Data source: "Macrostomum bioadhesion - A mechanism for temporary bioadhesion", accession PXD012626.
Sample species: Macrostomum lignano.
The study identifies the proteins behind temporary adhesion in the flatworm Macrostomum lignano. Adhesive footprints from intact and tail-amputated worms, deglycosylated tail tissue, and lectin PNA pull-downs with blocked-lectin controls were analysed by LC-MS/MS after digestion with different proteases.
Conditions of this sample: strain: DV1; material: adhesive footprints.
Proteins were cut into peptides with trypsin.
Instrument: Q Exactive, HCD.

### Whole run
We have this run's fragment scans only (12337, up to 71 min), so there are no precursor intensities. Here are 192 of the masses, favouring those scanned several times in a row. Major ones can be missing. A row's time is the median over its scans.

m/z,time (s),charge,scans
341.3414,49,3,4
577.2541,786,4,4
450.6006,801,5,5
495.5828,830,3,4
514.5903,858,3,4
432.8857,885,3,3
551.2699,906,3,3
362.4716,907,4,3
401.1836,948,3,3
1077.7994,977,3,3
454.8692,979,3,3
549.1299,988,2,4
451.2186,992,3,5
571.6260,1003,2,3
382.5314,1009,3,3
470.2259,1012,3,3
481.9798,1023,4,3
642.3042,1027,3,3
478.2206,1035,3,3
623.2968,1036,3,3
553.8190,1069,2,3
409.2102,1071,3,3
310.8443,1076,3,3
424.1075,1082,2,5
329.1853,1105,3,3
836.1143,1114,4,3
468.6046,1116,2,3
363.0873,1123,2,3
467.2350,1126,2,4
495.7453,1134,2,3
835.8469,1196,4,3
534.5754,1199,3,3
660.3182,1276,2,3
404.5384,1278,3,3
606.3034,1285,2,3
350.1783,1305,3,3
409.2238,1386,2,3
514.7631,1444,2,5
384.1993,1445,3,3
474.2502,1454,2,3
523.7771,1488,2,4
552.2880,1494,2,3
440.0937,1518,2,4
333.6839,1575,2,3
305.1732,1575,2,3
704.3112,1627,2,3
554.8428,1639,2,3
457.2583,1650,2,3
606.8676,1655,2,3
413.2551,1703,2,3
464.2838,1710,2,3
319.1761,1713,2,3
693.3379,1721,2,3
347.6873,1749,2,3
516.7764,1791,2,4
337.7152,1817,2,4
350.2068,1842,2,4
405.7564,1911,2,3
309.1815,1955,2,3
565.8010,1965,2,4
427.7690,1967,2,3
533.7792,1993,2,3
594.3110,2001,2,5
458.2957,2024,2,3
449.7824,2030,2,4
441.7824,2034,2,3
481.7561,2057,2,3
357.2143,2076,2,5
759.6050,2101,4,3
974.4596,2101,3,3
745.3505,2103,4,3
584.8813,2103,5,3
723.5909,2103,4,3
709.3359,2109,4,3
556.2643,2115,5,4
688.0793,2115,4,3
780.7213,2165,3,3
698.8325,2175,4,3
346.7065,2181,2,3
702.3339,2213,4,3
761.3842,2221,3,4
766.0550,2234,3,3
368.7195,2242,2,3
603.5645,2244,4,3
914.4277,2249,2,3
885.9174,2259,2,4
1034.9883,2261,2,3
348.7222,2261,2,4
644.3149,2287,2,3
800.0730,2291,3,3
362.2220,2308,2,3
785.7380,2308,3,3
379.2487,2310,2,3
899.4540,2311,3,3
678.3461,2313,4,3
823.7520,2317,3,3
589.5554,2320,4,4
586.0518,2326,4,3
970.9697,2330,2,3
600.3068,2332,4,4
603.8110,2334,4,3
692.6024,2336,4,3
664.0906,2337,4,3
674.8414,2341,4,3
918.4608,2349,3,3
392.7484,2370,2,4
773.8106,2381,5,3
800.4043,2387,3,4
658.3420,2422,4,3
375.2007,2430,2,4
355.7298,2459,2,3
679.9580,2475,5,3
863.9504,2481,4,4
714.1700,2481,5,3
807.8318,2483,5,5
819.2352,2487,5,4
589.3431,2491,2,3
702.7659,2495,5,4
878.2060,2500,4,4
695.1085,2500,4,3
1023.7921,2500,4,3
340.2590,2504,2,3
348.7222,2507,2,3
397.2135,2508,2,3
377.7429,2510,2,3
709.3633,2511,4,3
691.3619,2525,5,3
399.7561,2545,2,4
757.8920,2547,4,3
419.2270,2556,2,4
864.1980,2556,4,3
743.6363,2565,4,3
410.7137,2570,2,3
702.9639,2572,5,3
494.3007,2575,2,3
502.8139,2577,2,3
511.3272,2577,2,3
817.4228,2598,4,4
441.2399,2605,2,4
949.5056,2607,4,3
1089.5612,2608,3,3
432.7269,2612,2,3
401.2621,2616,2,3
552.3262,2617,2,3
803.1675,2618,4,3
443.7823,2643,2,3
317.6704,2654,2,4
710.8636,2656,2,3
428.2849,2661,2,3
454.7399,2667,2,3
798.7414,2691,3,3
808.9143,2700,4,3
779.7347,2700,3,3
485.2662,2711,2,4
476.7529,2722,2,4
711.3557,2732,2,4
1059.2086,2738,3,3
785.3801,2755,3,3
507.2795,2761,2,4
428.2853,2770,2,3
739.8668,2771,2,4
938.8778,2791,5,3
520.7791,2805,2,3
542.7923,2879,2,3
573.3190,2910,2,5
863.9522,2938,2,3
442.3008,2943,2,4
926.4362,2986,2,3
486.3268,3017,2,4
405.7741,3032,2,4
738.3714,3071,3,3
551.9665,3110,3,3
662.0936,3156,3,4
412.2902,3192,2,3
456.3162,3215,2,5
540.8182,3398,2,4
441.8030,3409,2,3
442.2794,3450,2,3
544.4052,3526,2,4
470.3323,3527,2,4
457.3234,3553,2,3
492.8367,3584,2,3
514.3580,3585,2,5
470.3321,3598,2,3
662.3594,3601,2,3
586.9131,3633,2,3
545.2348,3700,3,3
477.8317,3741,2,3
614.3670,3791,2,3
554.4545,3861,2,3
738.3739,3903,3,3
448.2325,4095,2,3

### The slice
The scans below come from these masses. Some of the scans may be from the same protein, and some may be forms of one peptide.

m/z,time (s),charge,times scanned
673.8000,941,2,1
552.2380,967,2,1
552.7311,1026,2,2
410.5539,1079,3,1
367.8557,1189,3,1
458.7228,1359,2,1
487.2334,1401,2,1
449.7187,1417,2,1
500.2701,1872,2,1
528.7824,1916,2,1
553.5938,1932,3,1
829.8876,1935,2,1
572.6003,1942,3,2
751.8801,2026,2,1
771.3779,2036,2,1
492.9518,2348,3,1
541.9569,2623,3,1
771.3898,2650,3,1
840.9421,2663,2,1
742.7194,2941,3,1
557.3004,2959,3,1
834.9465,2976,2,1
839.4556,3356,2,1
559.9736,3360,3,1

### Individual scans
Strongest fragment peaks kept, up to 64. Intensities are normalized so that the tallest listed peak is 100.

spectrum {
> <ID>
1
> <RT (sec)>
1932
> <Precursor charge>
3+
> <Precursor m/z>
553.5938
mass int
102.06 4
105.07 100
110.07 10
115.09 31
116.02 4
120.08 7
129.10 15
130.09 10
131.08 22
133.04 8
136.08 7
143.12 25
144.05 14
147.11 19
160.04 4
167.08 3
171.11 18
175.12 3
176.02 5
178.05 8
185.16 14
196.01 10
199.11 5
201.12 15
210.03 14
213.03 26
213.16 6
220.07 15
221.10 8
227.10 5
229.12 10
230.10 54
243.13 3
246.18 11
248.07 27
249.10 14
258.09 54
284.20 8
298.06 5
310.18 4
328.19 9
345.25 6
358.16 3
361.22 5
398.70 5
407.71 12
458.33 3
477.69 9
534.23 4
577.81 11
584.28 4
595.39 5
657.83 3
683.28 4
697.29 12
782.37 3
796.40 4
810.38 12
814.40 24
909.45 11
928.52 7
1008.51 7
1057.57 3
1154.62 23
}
Call: SC[Carbamidomethyl]PC[Carbamidomethyl]PEGFEHIVVK (confidence 0.99)
Protein: VWFA domain-containing protein (A0A1I8H6R5)
Identified fragments: {"y1+": 147.11, "y2+": 246.18, "y3+": 345.25, "y4+": 458.33, "y5+": 595.39, "y8+": 928.52, "y9+": 1057.57, "y10+": 1154.62, "y10++": 577.81, "y11++": 657.83, "b2+": 248.07, "y1-H2O+": 129.10, "y1-NH3+": 130.09, "a2+": 220.07, "E immonium": 102.06, "H immonium": 110.07, "F immonium": 120.08, "C(cam) immonium": 133.04}

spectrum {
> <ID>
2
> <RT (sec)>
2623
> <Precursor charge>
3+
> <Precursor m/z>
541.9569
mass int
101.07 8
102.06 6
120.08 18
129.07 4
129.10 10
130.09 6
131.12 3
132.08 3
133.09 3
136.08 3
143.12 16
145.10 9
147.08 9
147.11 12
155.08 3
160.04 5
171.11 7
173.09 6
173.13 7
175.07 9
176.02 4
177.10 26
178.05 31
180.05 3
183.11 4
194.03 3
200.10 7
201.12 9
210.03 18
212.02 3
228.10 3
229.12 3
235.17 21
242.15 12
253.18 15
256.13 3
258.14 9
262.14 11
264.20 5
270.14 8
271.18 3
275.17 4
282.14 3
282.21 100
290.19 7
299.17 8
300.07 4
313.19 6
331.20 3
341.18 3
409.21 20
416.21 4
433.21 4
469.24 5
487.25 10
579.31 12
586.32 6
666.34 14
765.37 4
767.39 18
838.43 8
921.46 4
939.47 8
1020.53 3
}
Call: SSIQAVVTATSGIFDK (confidence 0.99)
Protein: VWFA domain-containing protein (A0A1I8H6R5)
Identified fragments: {"y1+": 147.11, "y2+": 262.14, "y3+": 409.21, "y5+": 579.31, "y6+": 666.34, "y7+": 767.39, "y8+": 838.43, "y9+": 939.47, "b2+": 175.07, "b4+": 416.21, "b5+": 487.25, "b6+": 586.32, "y1-H2O+": 129.10, "y1-NH3+": 130.09, "y9-H2O+": 921.46, "y10-H2O+": 1020.53, "b3-H2O+": 270.14, "b5-H2O+": 469.24, "a2+": 147.08, "internal-SGI": 258.14, "internal-QAV": 299.17, "internal-IQA": 313.19, "internal-GIFD": 433.21, "Q immonium": 101.07, "F immonium": 120.08}

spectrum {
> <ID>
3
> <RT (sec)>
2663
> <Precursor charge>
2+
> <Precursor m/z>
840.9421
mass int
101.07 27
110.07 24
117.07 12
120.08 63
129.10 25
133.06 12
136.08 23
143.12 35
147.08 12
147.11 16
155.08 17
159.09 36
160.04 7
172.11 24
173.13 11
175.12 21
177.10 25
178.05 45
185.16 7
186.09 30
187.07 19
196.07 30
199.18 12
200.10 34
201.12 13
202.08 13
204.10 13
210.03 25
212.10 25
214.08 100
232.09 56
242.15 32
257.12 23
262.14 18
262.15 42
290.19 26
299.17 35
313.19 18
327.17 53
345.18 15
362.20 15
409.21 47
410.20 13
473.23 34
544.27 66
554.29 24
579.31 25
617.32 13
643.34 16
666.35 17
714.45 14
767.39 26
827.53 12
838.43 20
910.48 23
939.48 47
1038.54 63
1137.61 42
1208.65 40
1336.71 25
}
Against scan 2, the neutral mass is about 57.02 Da heavier. Shared peaks include scan 2's y1+, y2+, y3+, y5+, y6+, y7+, y8+ and y9+. Shifted by that mass: that scan's b2+ to 232.09, b4+ to 473.23, b5+ to 544.27, b6+ to 643.34.
Call: [Carbamidomethyl]-SSIQAVVTATSGIFDK (confidence 0.70)
Protein: VWFA domain-containing protein (A0A1I8H6R5), if the peptide is right
Identified fragments: {"y1+": 147.11, "y2+": 262.14, "y3+": 409.21, "y5+": 579.31, "y6+": 666.35, "y7+": 767.39, "y8+": 838.43, "y9+": 939.48, "y10+": 1038.54, "y11+": 1137.61, "y12+": 1208.65, "y13+": 1336.71, "b2+": 232.09, "b3+": 345.18, "b4+": 473.23, "b5+": 544.27, "b6+": 643.34, "y1-H2O+": 129.10, "b2-H2O+": 214.08, "b3-H2O+": 327.17, "a1+": 117.07, "a2+": 204.10, "internal-QA-CO": 172.11, "internal-SI-CO": 173.13, "internal-QA": 200.10, "internal-SI": 201.12, "internal-IQ": 242.15, "internal-QAV": 299.17, "internal-IQA": 313.19, "Q immonium": 101.07, "F immonium": 120.08}

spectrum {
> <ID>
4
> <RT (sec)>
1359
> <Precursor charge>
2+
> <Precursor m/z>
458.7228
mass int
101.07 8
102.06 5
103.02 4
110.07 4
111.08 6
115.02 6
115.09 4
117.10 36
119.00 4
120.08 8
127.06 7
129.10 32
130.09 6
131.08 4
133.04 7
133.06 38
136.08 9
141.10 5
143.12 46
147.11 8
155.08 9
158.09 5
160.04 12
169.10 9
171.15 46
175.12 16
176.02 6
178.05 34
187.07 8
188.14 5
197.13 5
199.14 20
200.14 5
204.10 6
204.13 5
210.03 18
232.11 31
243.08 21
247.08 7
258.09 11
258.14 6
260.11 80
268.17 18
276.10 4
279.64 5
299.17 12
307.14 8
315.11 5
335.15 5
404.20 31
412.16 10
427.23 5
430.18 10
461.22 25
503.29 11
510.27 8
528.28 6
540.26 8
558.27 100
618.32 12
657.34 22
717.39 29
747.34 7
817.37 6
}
Call: VC[Carbamidomethyl]VPGPC[Carbamidomethyl]K (confidence 0.99)
Protein: VWFA domain-containing protein (A0A1I8H6R5)
Identified fragments: {"y1+": 147.11, "y2+": 307.14, "y3+": 404.20, "y4+": 461.22, "y5+": 558.27, "y5++": 279.64, "y6+": 657.34, "y7+": 817.37, "b2+": 260.11, "y1-H2O+": 129.10, "y1-NH3+": 130.09, "a2+": 232.11, "internal-GPC[Carbamidomethyl]": 315.11, "internal-PGPC[Carbamidomethyl]": 412.16, "C(cam) immonium": 133.04}

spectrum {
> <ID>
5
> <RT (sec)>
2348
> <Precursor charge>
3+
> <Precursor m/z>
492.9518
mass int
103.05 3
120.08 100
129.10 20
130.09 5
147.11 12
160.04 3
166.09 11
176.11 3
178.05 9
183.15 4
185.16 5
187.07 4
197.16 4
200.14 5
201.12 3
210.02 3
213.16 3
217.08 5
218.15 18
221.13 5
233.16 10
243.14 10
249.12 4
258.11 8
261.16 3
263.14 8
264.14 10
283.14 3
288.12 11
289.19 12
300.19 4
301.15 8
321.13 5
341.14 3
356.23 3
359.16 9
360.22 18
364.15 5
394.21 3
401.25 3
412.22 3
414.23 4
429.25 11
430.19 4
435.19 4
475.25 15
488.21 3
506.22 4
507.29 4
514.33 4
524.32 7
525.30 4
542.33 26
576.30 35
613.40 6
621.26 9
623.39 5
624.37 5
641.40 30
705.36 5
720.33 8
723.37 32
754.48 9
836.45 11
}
Call: KNSVLVLFTDAAAK (confidence 0.99)
Protein: VWFA domain-containing protein (A0A1I8H6R5)
Identified fragments: {"y1+": 147.11, "y2+": 218.15, "y3+": 289.19, "y4+": 360.22, "y5+": 475.25, "y6+": 576.30, "y7+": 723.37, "y8+": 836.45, "b2+": 243.14, "b4+": 429.25, "b5+": 542.33, "b6+": 641.40, "b7+": 754.48, "y1-H2O+": 129.10, "y1-NH3+": 130.09, "y2-H2O+": 200.14, "y2-NH3+": 201.12, "y7-H2O+": 705.36, "b4-NH3+": 412.22, "b5-H2O+": 524.32, "b5-NH3+": 525.30, "b6-H2O+": 623.39, "b6-NH3+": 624.37, "a4+": 401.25, "a5+": 514.33, "a6+": 613.40, "internal-VL-CO": 185.16, "internal-DA": 187.07, "internal-VL": 213.16, "internal-TD": 217.08, "internal-FT-CO": 221.13, "internal-LF-CO": 233.16, "internal-FT": 249.12, "internal-DAA": 258.11, "internal-LF": 261.16, "internal-NSV-H2O": 283.14, "internal-TDA": 288.12, "internal-SVL": 300.19, "internal-NSV": 301.15, "internal-TDAA": 359.16, "internal-FTD": 364.15, "internal-NSVL": 414.23, "internal-FTDA": 435.19, "F immonium": 120.08}

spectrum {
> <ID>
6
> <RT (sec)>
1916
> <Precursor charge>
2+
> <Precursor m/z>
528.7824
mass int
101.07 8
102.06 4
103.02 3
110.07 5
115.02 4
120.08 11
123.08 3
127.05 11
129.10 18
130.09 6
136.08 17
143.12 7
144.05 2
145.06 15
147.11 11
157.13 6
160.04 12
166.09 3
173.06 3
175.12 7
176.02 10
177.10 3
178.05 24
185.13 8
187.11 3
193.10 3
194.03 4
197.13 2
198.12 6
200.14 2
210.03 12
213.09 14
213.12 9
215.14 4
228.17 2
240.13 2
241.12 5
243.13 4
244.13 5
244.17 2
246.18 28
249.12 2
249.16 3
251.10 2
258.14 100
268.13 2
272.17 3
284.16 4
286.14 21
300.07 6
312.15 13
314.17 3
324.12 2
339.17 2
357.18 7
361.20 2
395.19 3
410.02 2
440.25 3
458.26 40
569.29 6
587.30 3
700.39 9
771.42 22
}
Call: [Carbamidomethyl]-DLALEPDVK (confidence 0.80); or D[Carbamidomethyl]LALEPDVK (confidence 0.10)
The doubt is over which residue is modified.
Protein: VWFA domain-containing protein (A0A1I8H6R5)
Identified fragments (best match): {"y1+": 147.11, "y2+": 246.18, "y3+": 361.20, "y4+": 458.26, "y5+": 587.30, "y6+": 700.39, "y7+": 771.42, "b1+": 173.06, "b2+": 286.14, "b3+": 357.18, "y1-H2O+": 129.10, "y1-NH3+": 130.09, "y2-H2O+": 228.17, "y4-H2O+": 440.25, "y5-H2O+": 569.29, "b2-H2O+": 268.13, "b3-H2O+": 339.17, "a1+": 145.06, "a2+": 258.14, "internal-LA-CO": 157.13, "internal-LA": 185.13, "internal-PD": 213.09, "internal-LE-CO": 215.14, "internal-LE": 243.13, "internal-PDV": 312.15, "internal-ALE": 314.17, "E immonium": 102.06}

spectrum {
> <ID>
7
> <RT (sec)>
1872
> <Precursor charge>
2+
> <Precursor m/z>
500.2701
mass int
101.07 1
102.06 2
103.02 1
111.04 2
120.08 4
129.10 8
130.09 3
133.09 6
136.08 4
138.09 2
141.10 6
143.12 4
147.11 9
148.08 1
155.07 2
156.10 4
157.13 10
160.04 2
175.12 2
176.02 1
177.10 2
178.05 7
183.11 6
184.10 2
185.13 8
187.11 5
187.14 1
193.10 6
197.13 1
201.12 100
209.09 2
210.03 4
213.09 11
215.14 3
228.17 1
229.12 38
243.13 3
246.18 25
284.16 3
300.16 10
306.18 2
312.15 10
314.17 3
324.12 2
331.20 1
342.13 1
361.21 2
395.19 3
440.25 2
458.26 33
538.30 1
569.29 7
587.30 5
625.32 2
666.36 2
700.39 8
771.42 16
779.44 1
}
Call: DLALEPDVK (confidence 0.99)
Protein: VWFA domain-containing protein (A0A1I8H6R5)
Identified fragments: {"y1+": 147.11, "y2+": 246.18, "y3+": 361.21, "y4+": 458.26, "y5+": 587.30, "y6+": 700.39, "y7+": 771.42, "b2+": 229.12, "b3+": 300.16, "y1-H2O+": 129.10, "y1-NH3+": 130.09, "y2-H2O+": 228.17, "y4-H2O+": 440.25, "y5-H2O+": 569.29, "a2+": 201.12, "internal-LA-CO": 157.13, "internal-LA": 185.13, "internal-PD": 213.09, "internal-LE-CO": 215.14, "internal-LE": 243.13, "internal-PDV": 312.15, "internal-ALE": 314.17, "internal-EPD-H2O": 324.12, "internal-EPD": 342.13, "E immonium": 102.06}

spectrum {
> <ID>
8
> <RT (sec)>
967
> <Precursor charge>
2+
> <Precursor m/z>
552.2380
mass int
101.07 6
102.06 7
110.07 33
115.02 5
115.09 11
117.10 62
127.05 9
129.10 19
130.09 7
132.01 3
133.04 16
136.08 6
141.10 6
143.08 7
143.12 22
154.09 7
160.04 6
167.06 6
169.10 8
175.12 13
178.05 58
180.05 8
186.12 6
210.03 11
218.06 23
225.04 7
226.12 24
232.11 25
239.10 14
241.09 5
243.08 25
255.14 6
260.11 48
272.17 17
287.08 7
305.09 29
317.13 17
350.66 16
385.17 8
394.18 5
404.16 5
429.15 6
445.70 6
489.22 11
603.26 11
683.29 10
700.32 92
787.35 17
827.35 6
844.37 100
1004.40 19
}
Call: VC[Carbamidomethyl]GSPNGC[Carbamidomethyl]PR (confidence 0.99)
Protein: VWFA domain-containing protein (A0A1I8H6R5)
Identified fragments: {"y1+": 175.12, "y2+": 272.17, "y4+": 489.22, "y5+": 603.26, "y6+": 700.32, "y6++": 350.66, "y7+": 787.35, "y7++": 394.18, "y8+": 844.37, "y9+": 1004.40, "b2+": 260.11, "b3+": 317.13, "b4+": 404.16, "y2-NH3+": 255.14, "y6-NH3+": 683.29, "y7-H2O++": 385.17, "y8-NH3+": 827.35, "a2+": 232.11, "internal-C[Carbamidomethyl]G": 218.06, "internal-C[Carbamidomethyl]GS-H2O": 287.08, "internal-C[Carbamidomethyl]GS": 305.09, "internal-PNGC[Carbamidomethyl]": 429.15, "C(cam) immonium": 133.04}

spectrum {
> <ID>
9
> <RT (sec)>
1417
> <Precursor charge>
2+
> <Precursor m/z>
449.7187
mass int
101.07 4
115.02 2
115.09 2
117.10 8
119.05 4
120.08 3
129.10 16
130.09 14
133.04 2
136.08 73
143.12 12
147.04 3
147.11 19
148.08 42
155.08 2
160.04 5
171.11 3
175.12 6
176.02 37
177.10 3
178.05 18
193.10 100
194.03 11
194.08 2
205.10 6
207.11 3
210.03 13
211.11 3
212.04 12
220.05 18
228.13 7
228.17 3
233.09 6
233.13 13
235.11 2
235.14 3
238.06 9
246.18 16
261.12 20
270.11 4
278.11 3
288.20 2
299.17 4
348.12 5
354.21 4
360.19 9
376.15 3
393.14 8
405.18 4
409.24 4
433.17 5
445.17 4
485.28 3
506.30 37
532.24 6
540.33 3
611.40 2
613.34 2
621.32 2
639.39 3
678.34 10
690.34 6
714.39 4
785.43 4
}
Call: [Carbamidomethyl]-YGDPYVK (confidence 0.90)
Protein: VWFA domain-containing protein (A0A1I8H6R5)
Identified fragments: {"y1+": 147.11, "y2+": 246.18, "y3+": 409.24, "y4+": 506.30, "y5+": 621.32, "y6+": 678.34, "b2+": 278.11, "b3+": 393.14, "y1-H2O+": 129.10, "y1-NH3+": 130.09, "y2-H2O+": 228.17, "a1+": 193.10, "internal-PY-CO": 233.13, "internal-PY": 261.12, "internal-GDP": 270.11, "internal-PYV": 360.19, "internal-DPY": 376.15, "internal-GDPY": 433.17, "Y immonium": 136.08}

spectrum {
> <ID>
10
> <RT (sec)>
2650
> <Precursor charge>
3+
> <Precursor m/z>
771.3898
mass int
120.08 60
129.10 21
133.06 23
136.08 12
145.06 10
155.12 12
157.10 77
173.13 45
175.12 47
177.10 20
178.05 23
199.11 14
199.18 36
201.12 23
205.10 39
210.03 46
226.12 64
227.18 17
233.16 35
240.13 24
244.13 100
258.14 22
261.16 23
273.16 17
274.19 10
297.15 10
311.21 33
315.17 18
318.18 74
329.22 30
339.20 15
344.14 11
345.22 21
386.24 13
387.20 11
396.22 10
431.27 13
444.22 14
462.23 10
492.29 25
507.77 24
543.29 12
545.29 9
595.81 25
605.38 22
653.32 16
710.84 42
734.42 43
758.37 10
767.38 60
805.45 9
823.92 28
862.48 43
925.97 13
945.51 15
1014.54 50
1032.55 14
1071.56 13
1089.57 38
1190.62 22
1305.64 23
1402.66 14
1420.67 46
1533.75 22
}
Call: unassigned

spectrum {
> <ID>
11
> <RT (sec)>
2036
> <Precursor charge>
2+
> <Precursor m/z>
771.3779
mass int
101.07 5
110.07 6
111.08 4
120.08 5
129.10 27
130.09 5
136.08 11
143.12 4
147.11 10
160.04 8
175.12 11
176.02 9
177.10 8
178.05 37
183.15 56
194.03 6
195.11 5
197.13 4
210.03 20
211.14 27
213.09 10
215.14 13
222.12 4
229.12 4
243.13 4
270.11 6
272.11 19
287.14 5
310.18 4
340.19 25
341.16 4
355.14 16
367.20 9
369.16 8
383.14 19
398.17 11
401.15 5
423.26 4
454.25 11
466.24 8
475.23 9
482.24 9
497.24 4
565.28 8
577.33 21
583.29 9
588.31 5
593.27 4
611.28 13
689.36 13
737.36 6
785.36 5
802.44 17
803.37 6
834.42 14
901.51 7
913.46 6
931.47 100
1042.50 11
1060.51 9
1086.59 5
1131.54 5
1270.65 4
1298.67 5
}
Call: C[Pyro-carbamidomethyl]KPIEPPC[Carbamidomethyl]PLGYK (confidence 0.75)
Protein: VWFA domain-containing protein (A0A1I8H6R5), if the peptide is right
Identified fragments: {"y1+": 147.11, "y2+": 310.18, "y3+": 367.20, "y5+": 577.33, "y6+": 737.36, "y7+": 834.42, "y8+": 931.47, "y8++": 466.24, "y9+": 1060.51, "y11+": 1270.65, "b2+": 272.11, "b3+": 369.16, "b4+": 482.24, "b5+": 611.28, "y1-H2O+": 129.10, "y1-NH3+": 130.09, "y9-H2O+": 1042.50, "b5-H2O+": 593.27, "a3+": 341.16, "a4+": 454.25, "a5+": 583.29, "internal-PIE": 340.19, "internal-PPC[Carbamidomethyl]": 355.14, "internal-PPC[Carbamidomethyl]PL": 565.28, "Y immonium": 136.08}

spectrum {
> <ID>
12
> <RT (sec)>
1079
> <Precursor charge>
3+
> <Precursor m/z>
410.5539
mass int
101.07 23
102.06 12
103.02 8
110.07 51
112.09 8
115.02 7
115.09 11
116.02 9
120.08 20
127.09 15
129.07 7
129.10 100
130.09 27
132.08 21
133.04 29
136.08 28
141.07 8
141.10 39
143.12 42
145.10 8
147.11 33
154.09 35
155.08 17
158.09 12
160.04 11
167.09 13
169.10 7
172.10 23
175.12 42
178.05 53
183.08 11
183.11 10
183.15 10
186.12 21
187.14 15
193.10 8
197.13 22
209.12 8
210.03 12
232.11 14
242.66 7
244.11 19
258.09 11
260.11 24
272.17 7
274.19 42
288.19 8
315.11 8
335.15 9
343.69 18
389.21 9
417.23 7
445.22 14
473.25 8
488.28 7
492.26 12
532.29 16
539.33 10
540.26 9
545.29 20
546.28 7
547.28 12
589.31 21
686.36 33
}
Call: [Carbamidomethyl]-KVC[Carbamidomethyl]VPGPC[Carbamidomethyl]KK (confidence 0.60); or K[Carbamidomethyl]VC[Carbamidomethyl]VPGPC[Carbamidomethyl]KK (confidence 0.30)
The doubt is over which residue is modified.
Protein: VWFA domain-containing protein (A0A1I8H6R5)
Identified fragments (best match): {"y1+": 147.11, "y4+": 532.29, "y5+": 589.31, "y6+": 686.36, "y6++": 343.69, "b1+": 186.12, "b3+": 445.22, "y1-H2O+": 129.10, "y1-NH3+": 130.09, "a3+": 417.23, "C(cam) immonium": 133.04}

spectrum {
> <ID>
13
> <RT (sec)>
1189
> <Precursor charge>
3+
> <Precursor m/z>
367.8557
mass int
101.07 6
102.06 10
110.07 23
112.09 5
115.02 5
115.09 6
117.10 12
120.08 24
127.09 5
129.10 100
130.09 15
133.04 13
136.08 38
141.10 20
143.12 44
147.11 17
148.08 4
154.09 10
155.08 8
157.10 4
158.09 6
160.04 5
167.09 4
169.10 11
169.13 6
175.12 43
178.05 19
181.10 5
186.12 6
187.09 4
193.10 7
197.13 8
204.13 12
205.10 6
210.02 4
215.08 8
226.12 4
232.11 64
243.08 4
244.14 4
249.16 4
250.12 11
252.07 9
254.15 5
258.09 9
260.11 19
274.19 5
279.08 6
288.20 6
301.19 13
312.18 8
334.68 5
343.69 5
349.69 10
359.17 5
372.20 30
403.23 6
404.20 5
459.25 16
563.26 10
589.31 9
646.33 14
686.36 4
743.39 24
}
Compared with scan 4, the neutral mass is about 185.11 Da heavier. Shared peaks include scan 4's b2+ and y1+. Shifted by that mass, divided by the ion's charge: that scan's y3+ to 589.31 (y4+ here), y4+ to 646.33 (y5+ here), y5+ to 743.39 (y6+ here), y5++ to 372.20 (y6++ here).
Call: VC[Carbamidomethyl]VPGPC[Carbamidomethyl]K[Carbamidomethyl]K (confidence 0.70)
Protein: VWFA domain-containing protein (A0A1I8H6R5), if the peptide is right
Identified fragments: {"y1+": 147.11, "y4+": 589.31, "y5+": 646.33, "y6+": 743.39, "y6++": 372.20, "b2+": 260.11, "b3+": 359.17, "y1-H2O+": 129.10, "y1-NH3+": 130.09, "a2+": 232.11, "internal-VPG": 254.15, "C(cam) immonium": 133.04}

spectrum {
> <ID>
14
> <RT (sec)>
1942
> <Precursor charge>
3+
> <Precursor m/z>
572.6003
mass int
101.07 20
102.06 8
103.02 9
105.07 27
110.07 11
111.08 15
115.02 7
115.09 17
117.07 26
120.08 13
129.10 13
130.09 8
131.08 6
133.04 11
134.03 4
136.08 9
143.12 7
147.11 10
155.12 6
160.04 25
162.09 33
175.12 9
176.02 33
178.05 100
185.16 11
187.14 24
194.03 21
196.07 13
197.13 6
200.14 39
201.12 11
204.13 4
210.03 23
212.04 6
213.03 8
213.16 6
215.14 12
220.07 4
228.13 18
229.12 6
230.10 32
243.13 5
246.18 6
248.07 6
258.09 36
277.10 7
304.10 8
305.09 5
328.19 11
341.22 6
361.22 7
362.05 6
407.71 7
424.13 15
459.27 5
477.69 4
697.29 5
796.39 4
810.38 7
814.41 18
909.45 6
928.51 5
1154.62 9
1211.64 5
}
Call: [Carbamidomethyl]-SC[Carbamidomethyl]PC[Carbamidomethyl]PEGFEHIVVK (confidence 0.25); or SC[Carbamidomethyl]PC[Carbamidomethyl]PEGFEH[Carbamidomethyl]IVVK (confidence 0.10)
The doubt is over which residue is modified.
Protein: VWFA domain-containing protein (A0A1I8H6R5), if the peptide is right
Identified fragments (best match): {"y1+": 147.11, "y2+": 246.18, "y10+": 1154.62, "b2+": 305.09, "y1-H2O+": 129.10, "y1-NH3+": 130.09, "a1+": 117.07, "a2+": 277.10, "E immonium": 102.06, "H immonium": 110.07, "F immonium": 120.08, "C(cam) immonium": 133.04}

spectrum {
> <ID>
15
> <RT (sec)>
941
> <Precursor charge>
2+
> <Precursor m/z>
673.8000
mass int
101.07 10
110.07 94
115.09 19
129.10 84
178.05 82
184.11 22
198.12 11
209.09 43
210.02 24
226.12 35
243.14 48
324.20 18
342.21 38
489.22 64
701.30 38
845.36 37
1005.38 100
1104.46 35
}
Call: NKVC[Carbamidomethyl]GSPN[Deamidated]GC[Carbamidomethyl]PR (confidence 0.90)
Protein: VWFA domain-containing protein (A0A1I8H6R5)
Identified fragments: {"y4+": 489.22, "y6+": 701.30, "y8+": 845.36, "y9+": 1005.38, "y10+": 1104.46, "b2+": 243.14, "b3+": 342.21, "b2-NH3+": 226.12, "b3-H2O+": 324.20}

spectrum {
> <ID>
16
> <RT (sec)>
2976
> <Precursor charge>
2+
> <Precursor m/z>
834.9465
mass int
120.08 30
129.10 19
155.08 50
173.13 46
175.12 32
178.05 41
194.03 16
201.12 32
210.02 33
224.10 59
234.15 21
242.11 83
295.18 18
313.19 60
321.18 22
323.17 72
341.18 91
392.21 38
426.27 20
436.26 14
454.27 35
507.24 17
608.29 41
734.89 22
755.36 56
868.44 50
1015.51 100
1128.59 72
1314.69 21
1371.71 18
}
Call: LSPGSVIFLFTDASSK (confidence 0.99)
Protein: VWFA domain-containing protein (A0A1I8H6R5)
Identified fragments: {"y2+": 234.15, "y3+": 321.18, "y4+": 392.21, "y5+": 507.24, "y6+": 608.29, "y7+": 755.36, "y8+": 868.44, "y9+": 1015.51, "y10+": 1128.59, "y12+": 1314.69, "y13+": 1371.71, "y14++": 734.89, "b2+": 201.12, "y1-H2O+": 129.10, "a2+": 173.13, "internal-PG": 155.08, "internal-SPG-H2O": 224.10, "internal-SPG": 242.11, "internal-PGSV": 341.18, "internal-PGSVI": 454.27, "F immonium": 120.08}

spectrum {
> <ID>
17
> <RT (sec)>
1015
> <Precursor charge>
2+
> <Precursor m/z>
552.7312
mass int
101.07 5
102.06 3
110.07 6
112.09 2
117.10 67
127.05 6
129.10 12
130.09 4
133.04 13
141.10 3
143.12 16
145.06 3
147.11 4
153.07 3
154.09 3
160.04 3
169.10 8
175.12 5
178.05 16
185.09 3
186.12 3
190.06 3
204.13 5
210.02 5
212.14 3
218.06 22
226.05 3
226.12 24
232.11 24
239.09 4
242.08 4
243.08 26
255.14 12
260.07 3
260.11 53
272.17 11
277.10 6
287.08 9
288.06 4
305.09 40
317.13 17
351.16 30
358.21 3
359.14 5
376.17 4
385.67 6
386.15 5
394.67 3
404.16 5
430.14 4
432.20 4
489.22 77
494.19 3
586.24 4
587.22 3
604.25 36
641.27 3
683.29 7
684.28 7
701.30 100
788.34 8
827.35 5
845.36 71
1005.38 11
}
Compared with scan 8, this peptide measures about 0.99 Da heavier. Recurring here: scan 8's b2+, b3+, b4+, y1+, y2+ and y4+. Shifted by that mass, divided by the ion's charge: scan 8's y5+ to 604.25, y6+ to 701.30, y6++ to 351.16, y7+ to 788.34, y7++ to 394.67.
Call: VC[Carbamidomethyl]GSPN[Deamidated]GC[Carbamidomethyl]PR (confidence 0.99)
Protein: VWFA domain-containing protein (A0A1I8H6R5)
Identified fragments: {"y1+": 175.12, "y2+": 272.17, "y3+": 432.20, "y4+": 489.22, "y5+": 604.25, "y6+": 701.30, "y6++": 351.16, "y7+": 788.34, "y7++": 394.67, "y8+": 845.36, "y9+": 1005.38, "b2+": 260.11, "b3+": 317.13, "b4+": 404.16, "y2-NH3+": 255.14, "y5-NH3+": 587.22, "y6-NH3+": 684.28, "y7-H2O++": 385.67, "y8-H2O+": 827.35, "y9-H2O++": 494.19, "b4-H2O+": 386.15, "a2+": 232.11, "a4+": 376.17, "internal-GS-H2O": 127.05, "internal-GS": 145.06, "internal-SP": 185.09, "internal-C[Carbamidomethyl]G-CO": 190.06, "internal-C[Carbamidomethyl]G": 218.06, "internal-C[Carbamidomethyl]GS-H2O": 287.08, "internal-C[Carbamidomethyl]GS": 305.09, "internal-PN[Deamidated]GC[Carbamidomethyl]": 430.14, "R-NH3 immonium": 112.09, "C(cam) immonium": 133.04}

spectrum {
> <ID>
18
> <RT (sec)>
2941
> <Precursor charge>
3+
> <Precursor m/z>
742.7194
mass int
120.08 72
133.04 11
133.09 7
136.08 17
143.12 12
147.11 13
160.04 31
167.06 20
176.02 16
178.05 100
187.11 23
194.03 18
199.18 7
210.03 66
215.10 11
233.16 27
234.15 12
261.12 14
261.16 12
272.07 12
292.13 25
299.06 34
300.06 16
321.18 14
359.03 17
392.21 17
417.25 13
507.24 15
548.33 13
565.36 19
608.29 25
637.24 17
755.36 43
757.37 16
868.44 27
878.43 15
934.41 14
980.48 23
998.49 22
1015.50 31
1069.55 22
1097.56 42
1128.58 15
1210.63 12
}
Call: DVADRLSPGSVIFLFTDASSK with an M+1 precursor (confidence 0.99)
Protein: VWFA domain-containing protein (A0A1I8H6R5)
Identified fragments: {"y1+": 147.11, "y2+": 234.15, "y3+": 321.18, "y4+": 392.21, "y5+": 507.24, "y6+": 608.29, "y7+": 755.36, "y8+": 868.44, "y9+": 1015.50, "y10+": 1128.58, "b2+": 215.10, "b7+": 757.37, "b10+": 998.49, "b11+": 1097.56, "b12+": 1210.63, "b10-H2O+": 980.48, "a2+": 187.11, "a11+": 1069.55, "internal-IF-CO": 233.16, "internal-IF": 261.16, "F immonium": 120.08}

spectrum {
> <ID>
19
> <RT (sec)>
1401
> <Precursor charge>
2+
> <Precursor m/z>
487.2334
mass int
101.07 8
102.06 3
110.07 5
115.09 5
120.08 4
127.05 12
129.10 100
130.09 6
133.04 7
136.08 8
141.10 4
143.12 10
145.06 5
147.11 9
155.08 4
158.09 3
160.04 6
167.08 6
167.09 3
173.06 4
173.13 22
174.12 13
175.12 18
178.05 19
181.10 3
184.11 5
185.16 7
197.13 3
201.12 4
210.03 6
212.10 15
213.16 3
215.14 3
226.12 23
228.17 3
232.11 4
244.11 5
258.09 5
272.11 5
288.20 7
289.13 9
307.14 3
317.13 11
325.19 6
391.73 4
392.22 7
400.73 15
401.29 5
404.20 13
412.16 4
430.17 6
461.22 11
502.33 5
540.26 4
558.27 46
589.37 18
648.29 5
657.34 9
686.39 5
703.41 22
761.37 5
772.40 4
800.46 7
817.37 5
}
Relative to scan 4, this peptide measures about 57.02 Da heavier. Recurring here: that scan's y1+, y2+, y3+, y4+, y5+, y6+ and y7+. Moved by the same mass: that scan's b2+ to 317.13.
Call: [Carbamidomethyl]-VC[Carbamidomethyl]VPGPC[Carbamidomethyl]K (confidence 0.90)
Protein: VWFA domain-containing protein (A0A1I8H6R5)
Identified fragments: {"y1+": 147.11, "y2+": 307.14, "y3+": 404.20, "y4+": 461.22, "y5+": 558.27, "y6+": 657.34, "y7+": 817.37, "b2+": 317.13, "y1-NH3+": 130.09, "a1+": 129.10, "a2+": 289.13, "internal-PGPC[Carbamidomethyl]": 412.16, "C(cam) immonium": 133.04}

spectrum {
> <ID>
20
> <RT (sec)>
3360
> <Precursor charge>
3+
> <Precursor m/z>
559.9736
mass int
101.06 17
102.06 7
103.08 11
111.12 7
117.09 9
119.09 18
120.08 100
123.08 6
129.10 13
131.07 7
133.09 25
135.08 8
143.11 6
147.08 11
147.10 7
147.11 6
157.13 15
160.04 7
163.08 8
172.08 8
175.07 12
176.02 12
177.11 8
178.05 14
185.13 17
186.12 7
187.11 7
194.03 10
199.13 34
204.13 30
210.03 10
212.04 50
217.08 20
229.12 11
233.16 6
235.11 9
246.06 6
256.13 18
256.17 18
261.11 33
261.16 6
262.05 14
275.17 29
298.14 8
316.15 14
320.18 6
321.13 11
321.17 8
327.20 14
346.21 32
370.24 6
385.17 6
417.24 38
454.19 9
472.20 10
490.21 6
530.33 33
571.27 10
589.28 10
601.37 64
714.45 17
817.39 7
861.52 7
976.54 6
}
Call: SSVSEVLDFLALAAAGK (confidence 0.99)
Protein: VWFA domain-containing protein (A0A1I8H6R5)
Identified fragments: {"y1+": 147.11, "y2+": 204.13, "y3+": 275.17, "y4+": 346.21, "y5+": 417.24, "y6+": 530.33, "y7+": 601.37, "y8+": 714.45, "y9+": 861.52, "y10+": 976.54, "b2+": 175.07, "b5+": 490.21, "b6+": 589.28, "b8+": 817.39, "y1-H2O+": 129.10, "y2-H2O+": 186.12, "y2-NH3+": 187.11, "b3-H2O+": 256.13, "b5-H2O+": 472.20, "b6-H2O+": 571.27, "a2+": 147.08, "internal-LA-CO": 157.13, "internal-LA": 185.13, "internal-SE": 217.08, "internal-EV": 229.12, "internal-FL-CO": 233.16, "internal-ALA": 256.17, "internal-FL": 261.16, "internal-VSE-H2O": 298.14, "internal-VSE": 316.15, "internal-ALAA": 327.20, "E immonium": 102.06, "F immonium": 120.08}

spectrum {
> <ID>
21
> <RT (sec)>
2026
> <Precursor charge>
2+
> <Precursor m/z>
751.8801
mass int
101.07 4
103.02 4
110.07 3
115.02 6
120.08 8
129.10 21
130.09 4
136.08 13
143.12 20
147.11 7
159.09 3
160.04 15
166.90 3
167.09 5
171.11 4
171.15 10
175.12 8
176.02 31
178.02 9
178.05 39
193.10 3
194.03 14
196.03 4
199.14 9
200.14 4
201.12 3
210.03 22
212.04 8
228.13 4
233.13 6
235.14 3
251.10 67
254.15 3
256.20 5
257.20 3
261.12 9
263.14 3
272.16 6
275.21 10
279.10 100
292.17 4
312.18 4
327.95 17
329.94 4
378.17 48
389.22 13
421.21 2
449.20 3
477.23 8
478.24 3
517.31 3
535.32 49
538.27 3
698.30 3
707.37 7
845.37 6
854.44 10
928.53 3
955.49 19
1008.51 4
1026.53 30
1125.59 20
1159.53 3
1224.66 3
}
Call: DYVVATFGDPYKK (confidence 0.99)
Protein: VWFA domain-containing protein (A0A1I8H6R5)
Identified fragments: {"y1+": 147.11, "y2+": 275.21, "y4+": 535.32, "y6+": 707.37, "y7+": 854.44, "y8+": 955.49, "y8++": 478.24, "y9+": 1026.53, "y10+": 1125.59, "y11+": 1224.66, "b2+": 279.10, "b3+": 378.17, "b4+": 477.23, "y1-H2O+": 129.10, "y1-NH3+": 130.09, "y2-H2O+": 257.20, "y4-H2O+": 517.31, "y9-H2O+": 1008.51, "a2+": 251.10, "internal-VA-CO": 143.12, "internal-VA": 171.11, "internal-VV-CO": 171.15, "internal-VV": 199.14, "internal-PY-CO": 233.13, "internal-YV-CO": 235.14, "internal-VAT-H2O": 254.15, "internal-PY": 261.12, "internal-YV": 263.14, "internal-VAT": 272.16, "internal-YK": 292.17, "internal-PYK": 389.22, "F immonium": 120.08, "Y immonium": 136.08}

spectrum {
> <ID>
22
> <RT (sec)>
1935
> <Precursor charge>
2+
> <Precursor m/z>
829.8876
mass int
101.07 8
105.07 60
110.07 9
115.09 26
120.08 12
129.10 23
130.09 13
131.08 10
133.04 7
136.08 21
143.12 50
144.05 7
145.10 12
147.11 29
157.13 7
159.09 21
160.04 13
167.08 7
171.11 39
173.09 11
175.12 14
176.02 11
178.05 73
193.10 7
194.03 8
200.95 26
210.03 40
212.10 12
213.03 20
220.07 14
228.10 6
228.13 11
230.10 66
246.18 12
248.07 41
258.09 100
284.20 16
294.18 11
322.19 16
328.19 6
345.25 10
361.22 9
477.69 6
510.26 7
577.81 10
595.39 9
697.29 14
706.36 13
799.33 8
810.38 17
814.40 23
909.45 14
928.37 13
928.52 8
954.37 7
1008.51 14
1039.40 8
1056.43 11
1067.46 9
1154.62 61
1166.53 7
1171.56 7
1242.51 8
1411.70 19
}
Same neutral mass as scan 1, in a different charge state and at about the same time. Shared peaks include scan 1's b2+, y1+, y2+, y3+, y5+, y8+, y10+ and y10++.
Call: SC[Carbamidomethyl]PC[Carbamidomethyl]PEGFEHIVVK (confidence 0.99)
Protein: VWFA domain-containing protein (A0A1I8H6R5)
Identified fragments: {"y1+": 147.11, "y2+": 246.18, "y3+": 345.25, "y5+": 595.39, "y8+": 928.52, "y10+": 1154.62, "y10++": 577.81, "y12+": 1411.70, "y12++": 706.36, "b2+": 248.07, "y1-H2O+": 129.10, "y1-NH3+": 130.09, "a2+": 220.07, "internal-PEGFEH": 697.29, "H immonium": 110.07, "F immonium": 120.08, "C(cam) immonium": 133.04}

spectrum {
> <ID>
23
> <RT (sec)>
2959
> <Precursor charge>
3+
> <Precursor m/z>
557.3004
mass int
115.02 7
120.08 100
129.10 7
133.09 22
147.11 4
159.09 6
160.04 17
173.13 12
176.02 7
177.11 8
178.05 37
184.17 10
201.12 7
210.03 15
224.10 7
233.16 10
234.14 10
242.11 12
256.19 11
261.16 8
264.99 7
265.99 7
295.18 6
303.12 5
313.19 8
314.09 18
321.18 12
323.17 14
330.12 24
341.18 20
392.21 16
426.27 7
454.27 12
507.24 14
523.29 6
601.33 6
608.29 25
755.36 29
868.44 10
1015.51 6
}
Call: LSPGSVIFLFTDASSK with an M+1 precursor (confidence 0.99)
Protein: VWFA domain-containing protein (A0A1I8H6R5)
Identified fragments: {"y1+": 147.11, "y2+": 234.14, "y3+": 321.18, "y4+": 392.21, "y5+": 507.24, "y6+": 608.29, "y7+": 755.36, "y8+": 868.44, "y9+": 1015.51, "b2+": 201.12, "y1-H2O+": 129.10, "b6-H2O+": 523.29, "a2+": 173.13, "internal-SPG-H2O": 224.10, "internal-IF-CO": 233.16, "internal-SPG": 242.11, "internal-IF": 261.16, "internal-PGSV": 341.18, "internal-PGSVI": 454.27, "internal-PGSVIF": 601.33, "F immonium": 120.08}

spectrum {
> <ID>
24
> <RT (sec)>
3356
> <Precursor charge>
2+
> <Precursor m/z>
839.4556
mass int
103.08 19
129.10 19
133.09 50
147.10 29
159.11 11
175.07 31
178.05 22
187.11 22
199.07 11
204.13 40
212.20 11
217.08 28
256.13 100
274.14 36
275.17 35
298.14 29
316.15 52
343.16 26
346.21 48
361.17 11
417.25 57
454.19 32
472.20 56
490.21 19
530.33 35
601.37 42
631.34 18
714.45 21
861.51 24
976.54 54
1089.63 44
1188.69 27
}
Same neutral mass as scan 20, in a different charge state and at about the same time. Shared peaks include that scan's y3+, y4+, y5+, y6+, y7+, y8+, y9+ and y10+.
Call: SSVSEVLDFLALAAAGK (confidence 0.99)
Protein: VWFA domain-containing protein (A0A1I8H6R5)
Identified fragments: {"y2+": 204.13, "y3+": 275.17, "y4+": 346.21, "y5+": 417.25, "y6+": 530.33, "y7+": 601.37, "y8+": 714.45, "y9+": 861.51, "y10+": 976.54, "y11+": 1089.63, "y12+": 1188.69, "b2+": 175.07, "b3+": 274.14, "b4+": 361.17, "b5+": 490.21, "y1-H2O+": 129.10, "y2-NH3+": 187.11, "b3-H2O+": 256.13, "b4-H2O+": 343.16, "b5-H2O+": 472.20, "internal-SE-H2O": 199.07, "internal-SE": 217.08, "internal-VSE-H2O": 298.14, "internal-VSE": 316.15}

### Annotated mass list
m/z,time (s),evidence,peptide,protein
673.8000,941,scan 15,NKVC[Carbamidomethyl]GSPN[Deamidated]GC[Carbamidomethyl]PR,VWFA domain-containing protein (A0A1I8H6R5)
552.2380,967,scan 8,VC[Carbamidomethyl]GSPNGC[Carbamidomethyl]PR,VWFA domain-containing protein (A0A1I8H6R5)
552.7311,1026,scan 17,VC[Carbamidomethyl]GSPN[Deamidated]GC[Carbamidomethyl]PR,VWFA domain-containing protein (A0A1I8H6R5)
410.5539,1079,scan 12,[Carbamidomethyl]-KVC[Carbamidomethyl]VPGPC[Carbamidomethyl]KK (site uncertain),VWFA domain-containing protein (A0A1I8H6R5)
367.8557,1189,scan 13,VC[Carbamidomethyl]VPGPC[Carbamidomethyl]K[Carbamidomethyl]K (uncertain),"VWFA domain-containing protein (A0A1I8H6R5), if the peptide is right"
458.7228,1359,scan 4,VC[Carbamidomethyl]VPGPC[Carbamidomethyl]K,VWFA domain-containing protein (A0A1I8H6R5)
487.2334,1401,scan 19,[Carbamidomethyl]-VC[Carbamidomethyl]VPGPC[Carbamidomethyl]K,VWFA domain-containing protein (A0A1I8H6R5)
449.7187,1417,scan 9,[Carbamidomethyl]-YGDPYVK,VWFA domain-containing protein (A0A1I8H6R5)
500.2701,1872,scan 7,DLALEPDVK,VWFA domain-containing protein (A0A1I8H6R5)
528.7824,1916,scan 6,[Carbamidomethyl]-DLALEPDVK (site uncertain),VWFA domain-containing protein (A0A1I8H6R5)
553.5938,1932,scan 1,SC[Carbamidomethyl]PC[Carbamidomethyl]PEGFEHIVVK,VWFA domain-containing protein (A0A1I8H6R5)
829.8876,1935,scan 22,SC[Carbamidomethyl]PC[Carbamidomethyl]PEGFEHIVVK,VWFA domain-containing protein (A0A1I8H6R5)
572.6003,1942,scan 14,[Carbamidomethyl]-SC[Carbamidomethyl]PC[Carbamidomethyl]PEGFEHIVVK (only a guess),"VWFA domain-containing protein (A0A1I8H6R5), if the peptide is right"
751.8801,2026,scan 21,DYVVATFGDPYKK,VWFA domain-containing protein (A0A1I8H6R5)
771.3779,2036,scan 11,C[Pyro-carbamidomethyl]KPIEPPC[Carbamidomethyl]PLGYK (uncertain),"VWFA domain-containing protein (A0A1I8H6R5), if the peptide is right"
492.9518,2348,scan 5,KNSVLVLFTDAAAK,VWFA domain-containing protein (A0A1I8H6R5)
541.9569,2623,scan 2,SSIQAVVTATSGIFDK,VWFA domain-containing protein (A0A1I8H6R5)
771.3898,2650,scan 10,unknown,-
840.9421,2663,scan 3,[Carbamidomethyl]-SSIQAVVTATSGIFDK (uncertain),"VWFA domain-containing protein (A0A1I8H6R5), if the peptide is right"
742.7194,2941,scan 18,DVADRLSPGSVIFLFTDASSK with an M+1 precursor,VWFA domain-containing protein (A0A1I8H6R5)
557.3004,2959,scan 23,LSPGSVIFLFTDASSK with an M+1 precursor,VWFA domain-containing protein (A0A1I8H6R5)
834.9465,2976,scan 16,LSPGSVIFLFTDASSK,VWFA domain-containing protein (A0A1I8H6R5)
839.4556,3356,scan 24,SSVSEVLDFLALAAAGK,VWFA domain-containing protein (A0A1I8H6R5)
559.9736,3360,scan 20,SSVSEVLDFLALAAAGK,VWFA domain-containing protein (A0A1I8H6R5)

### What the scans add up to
- Scans 1, 2, 4, 5, 6, 7, 8, 9, 12, 15, 16, 17, 18, 19, 20, 21, 22, 23 and 24: 13 peptides of VWFA domain-containing protein (A0A1I8H6R5). These scans cover residues 85-100, 148-177, 276-289, 291-300, 339-351, 394-407, 462-478, 526-537 and 582-588 of its 1413 residues. Scans 3, 11, 13 and 14 may belong here too.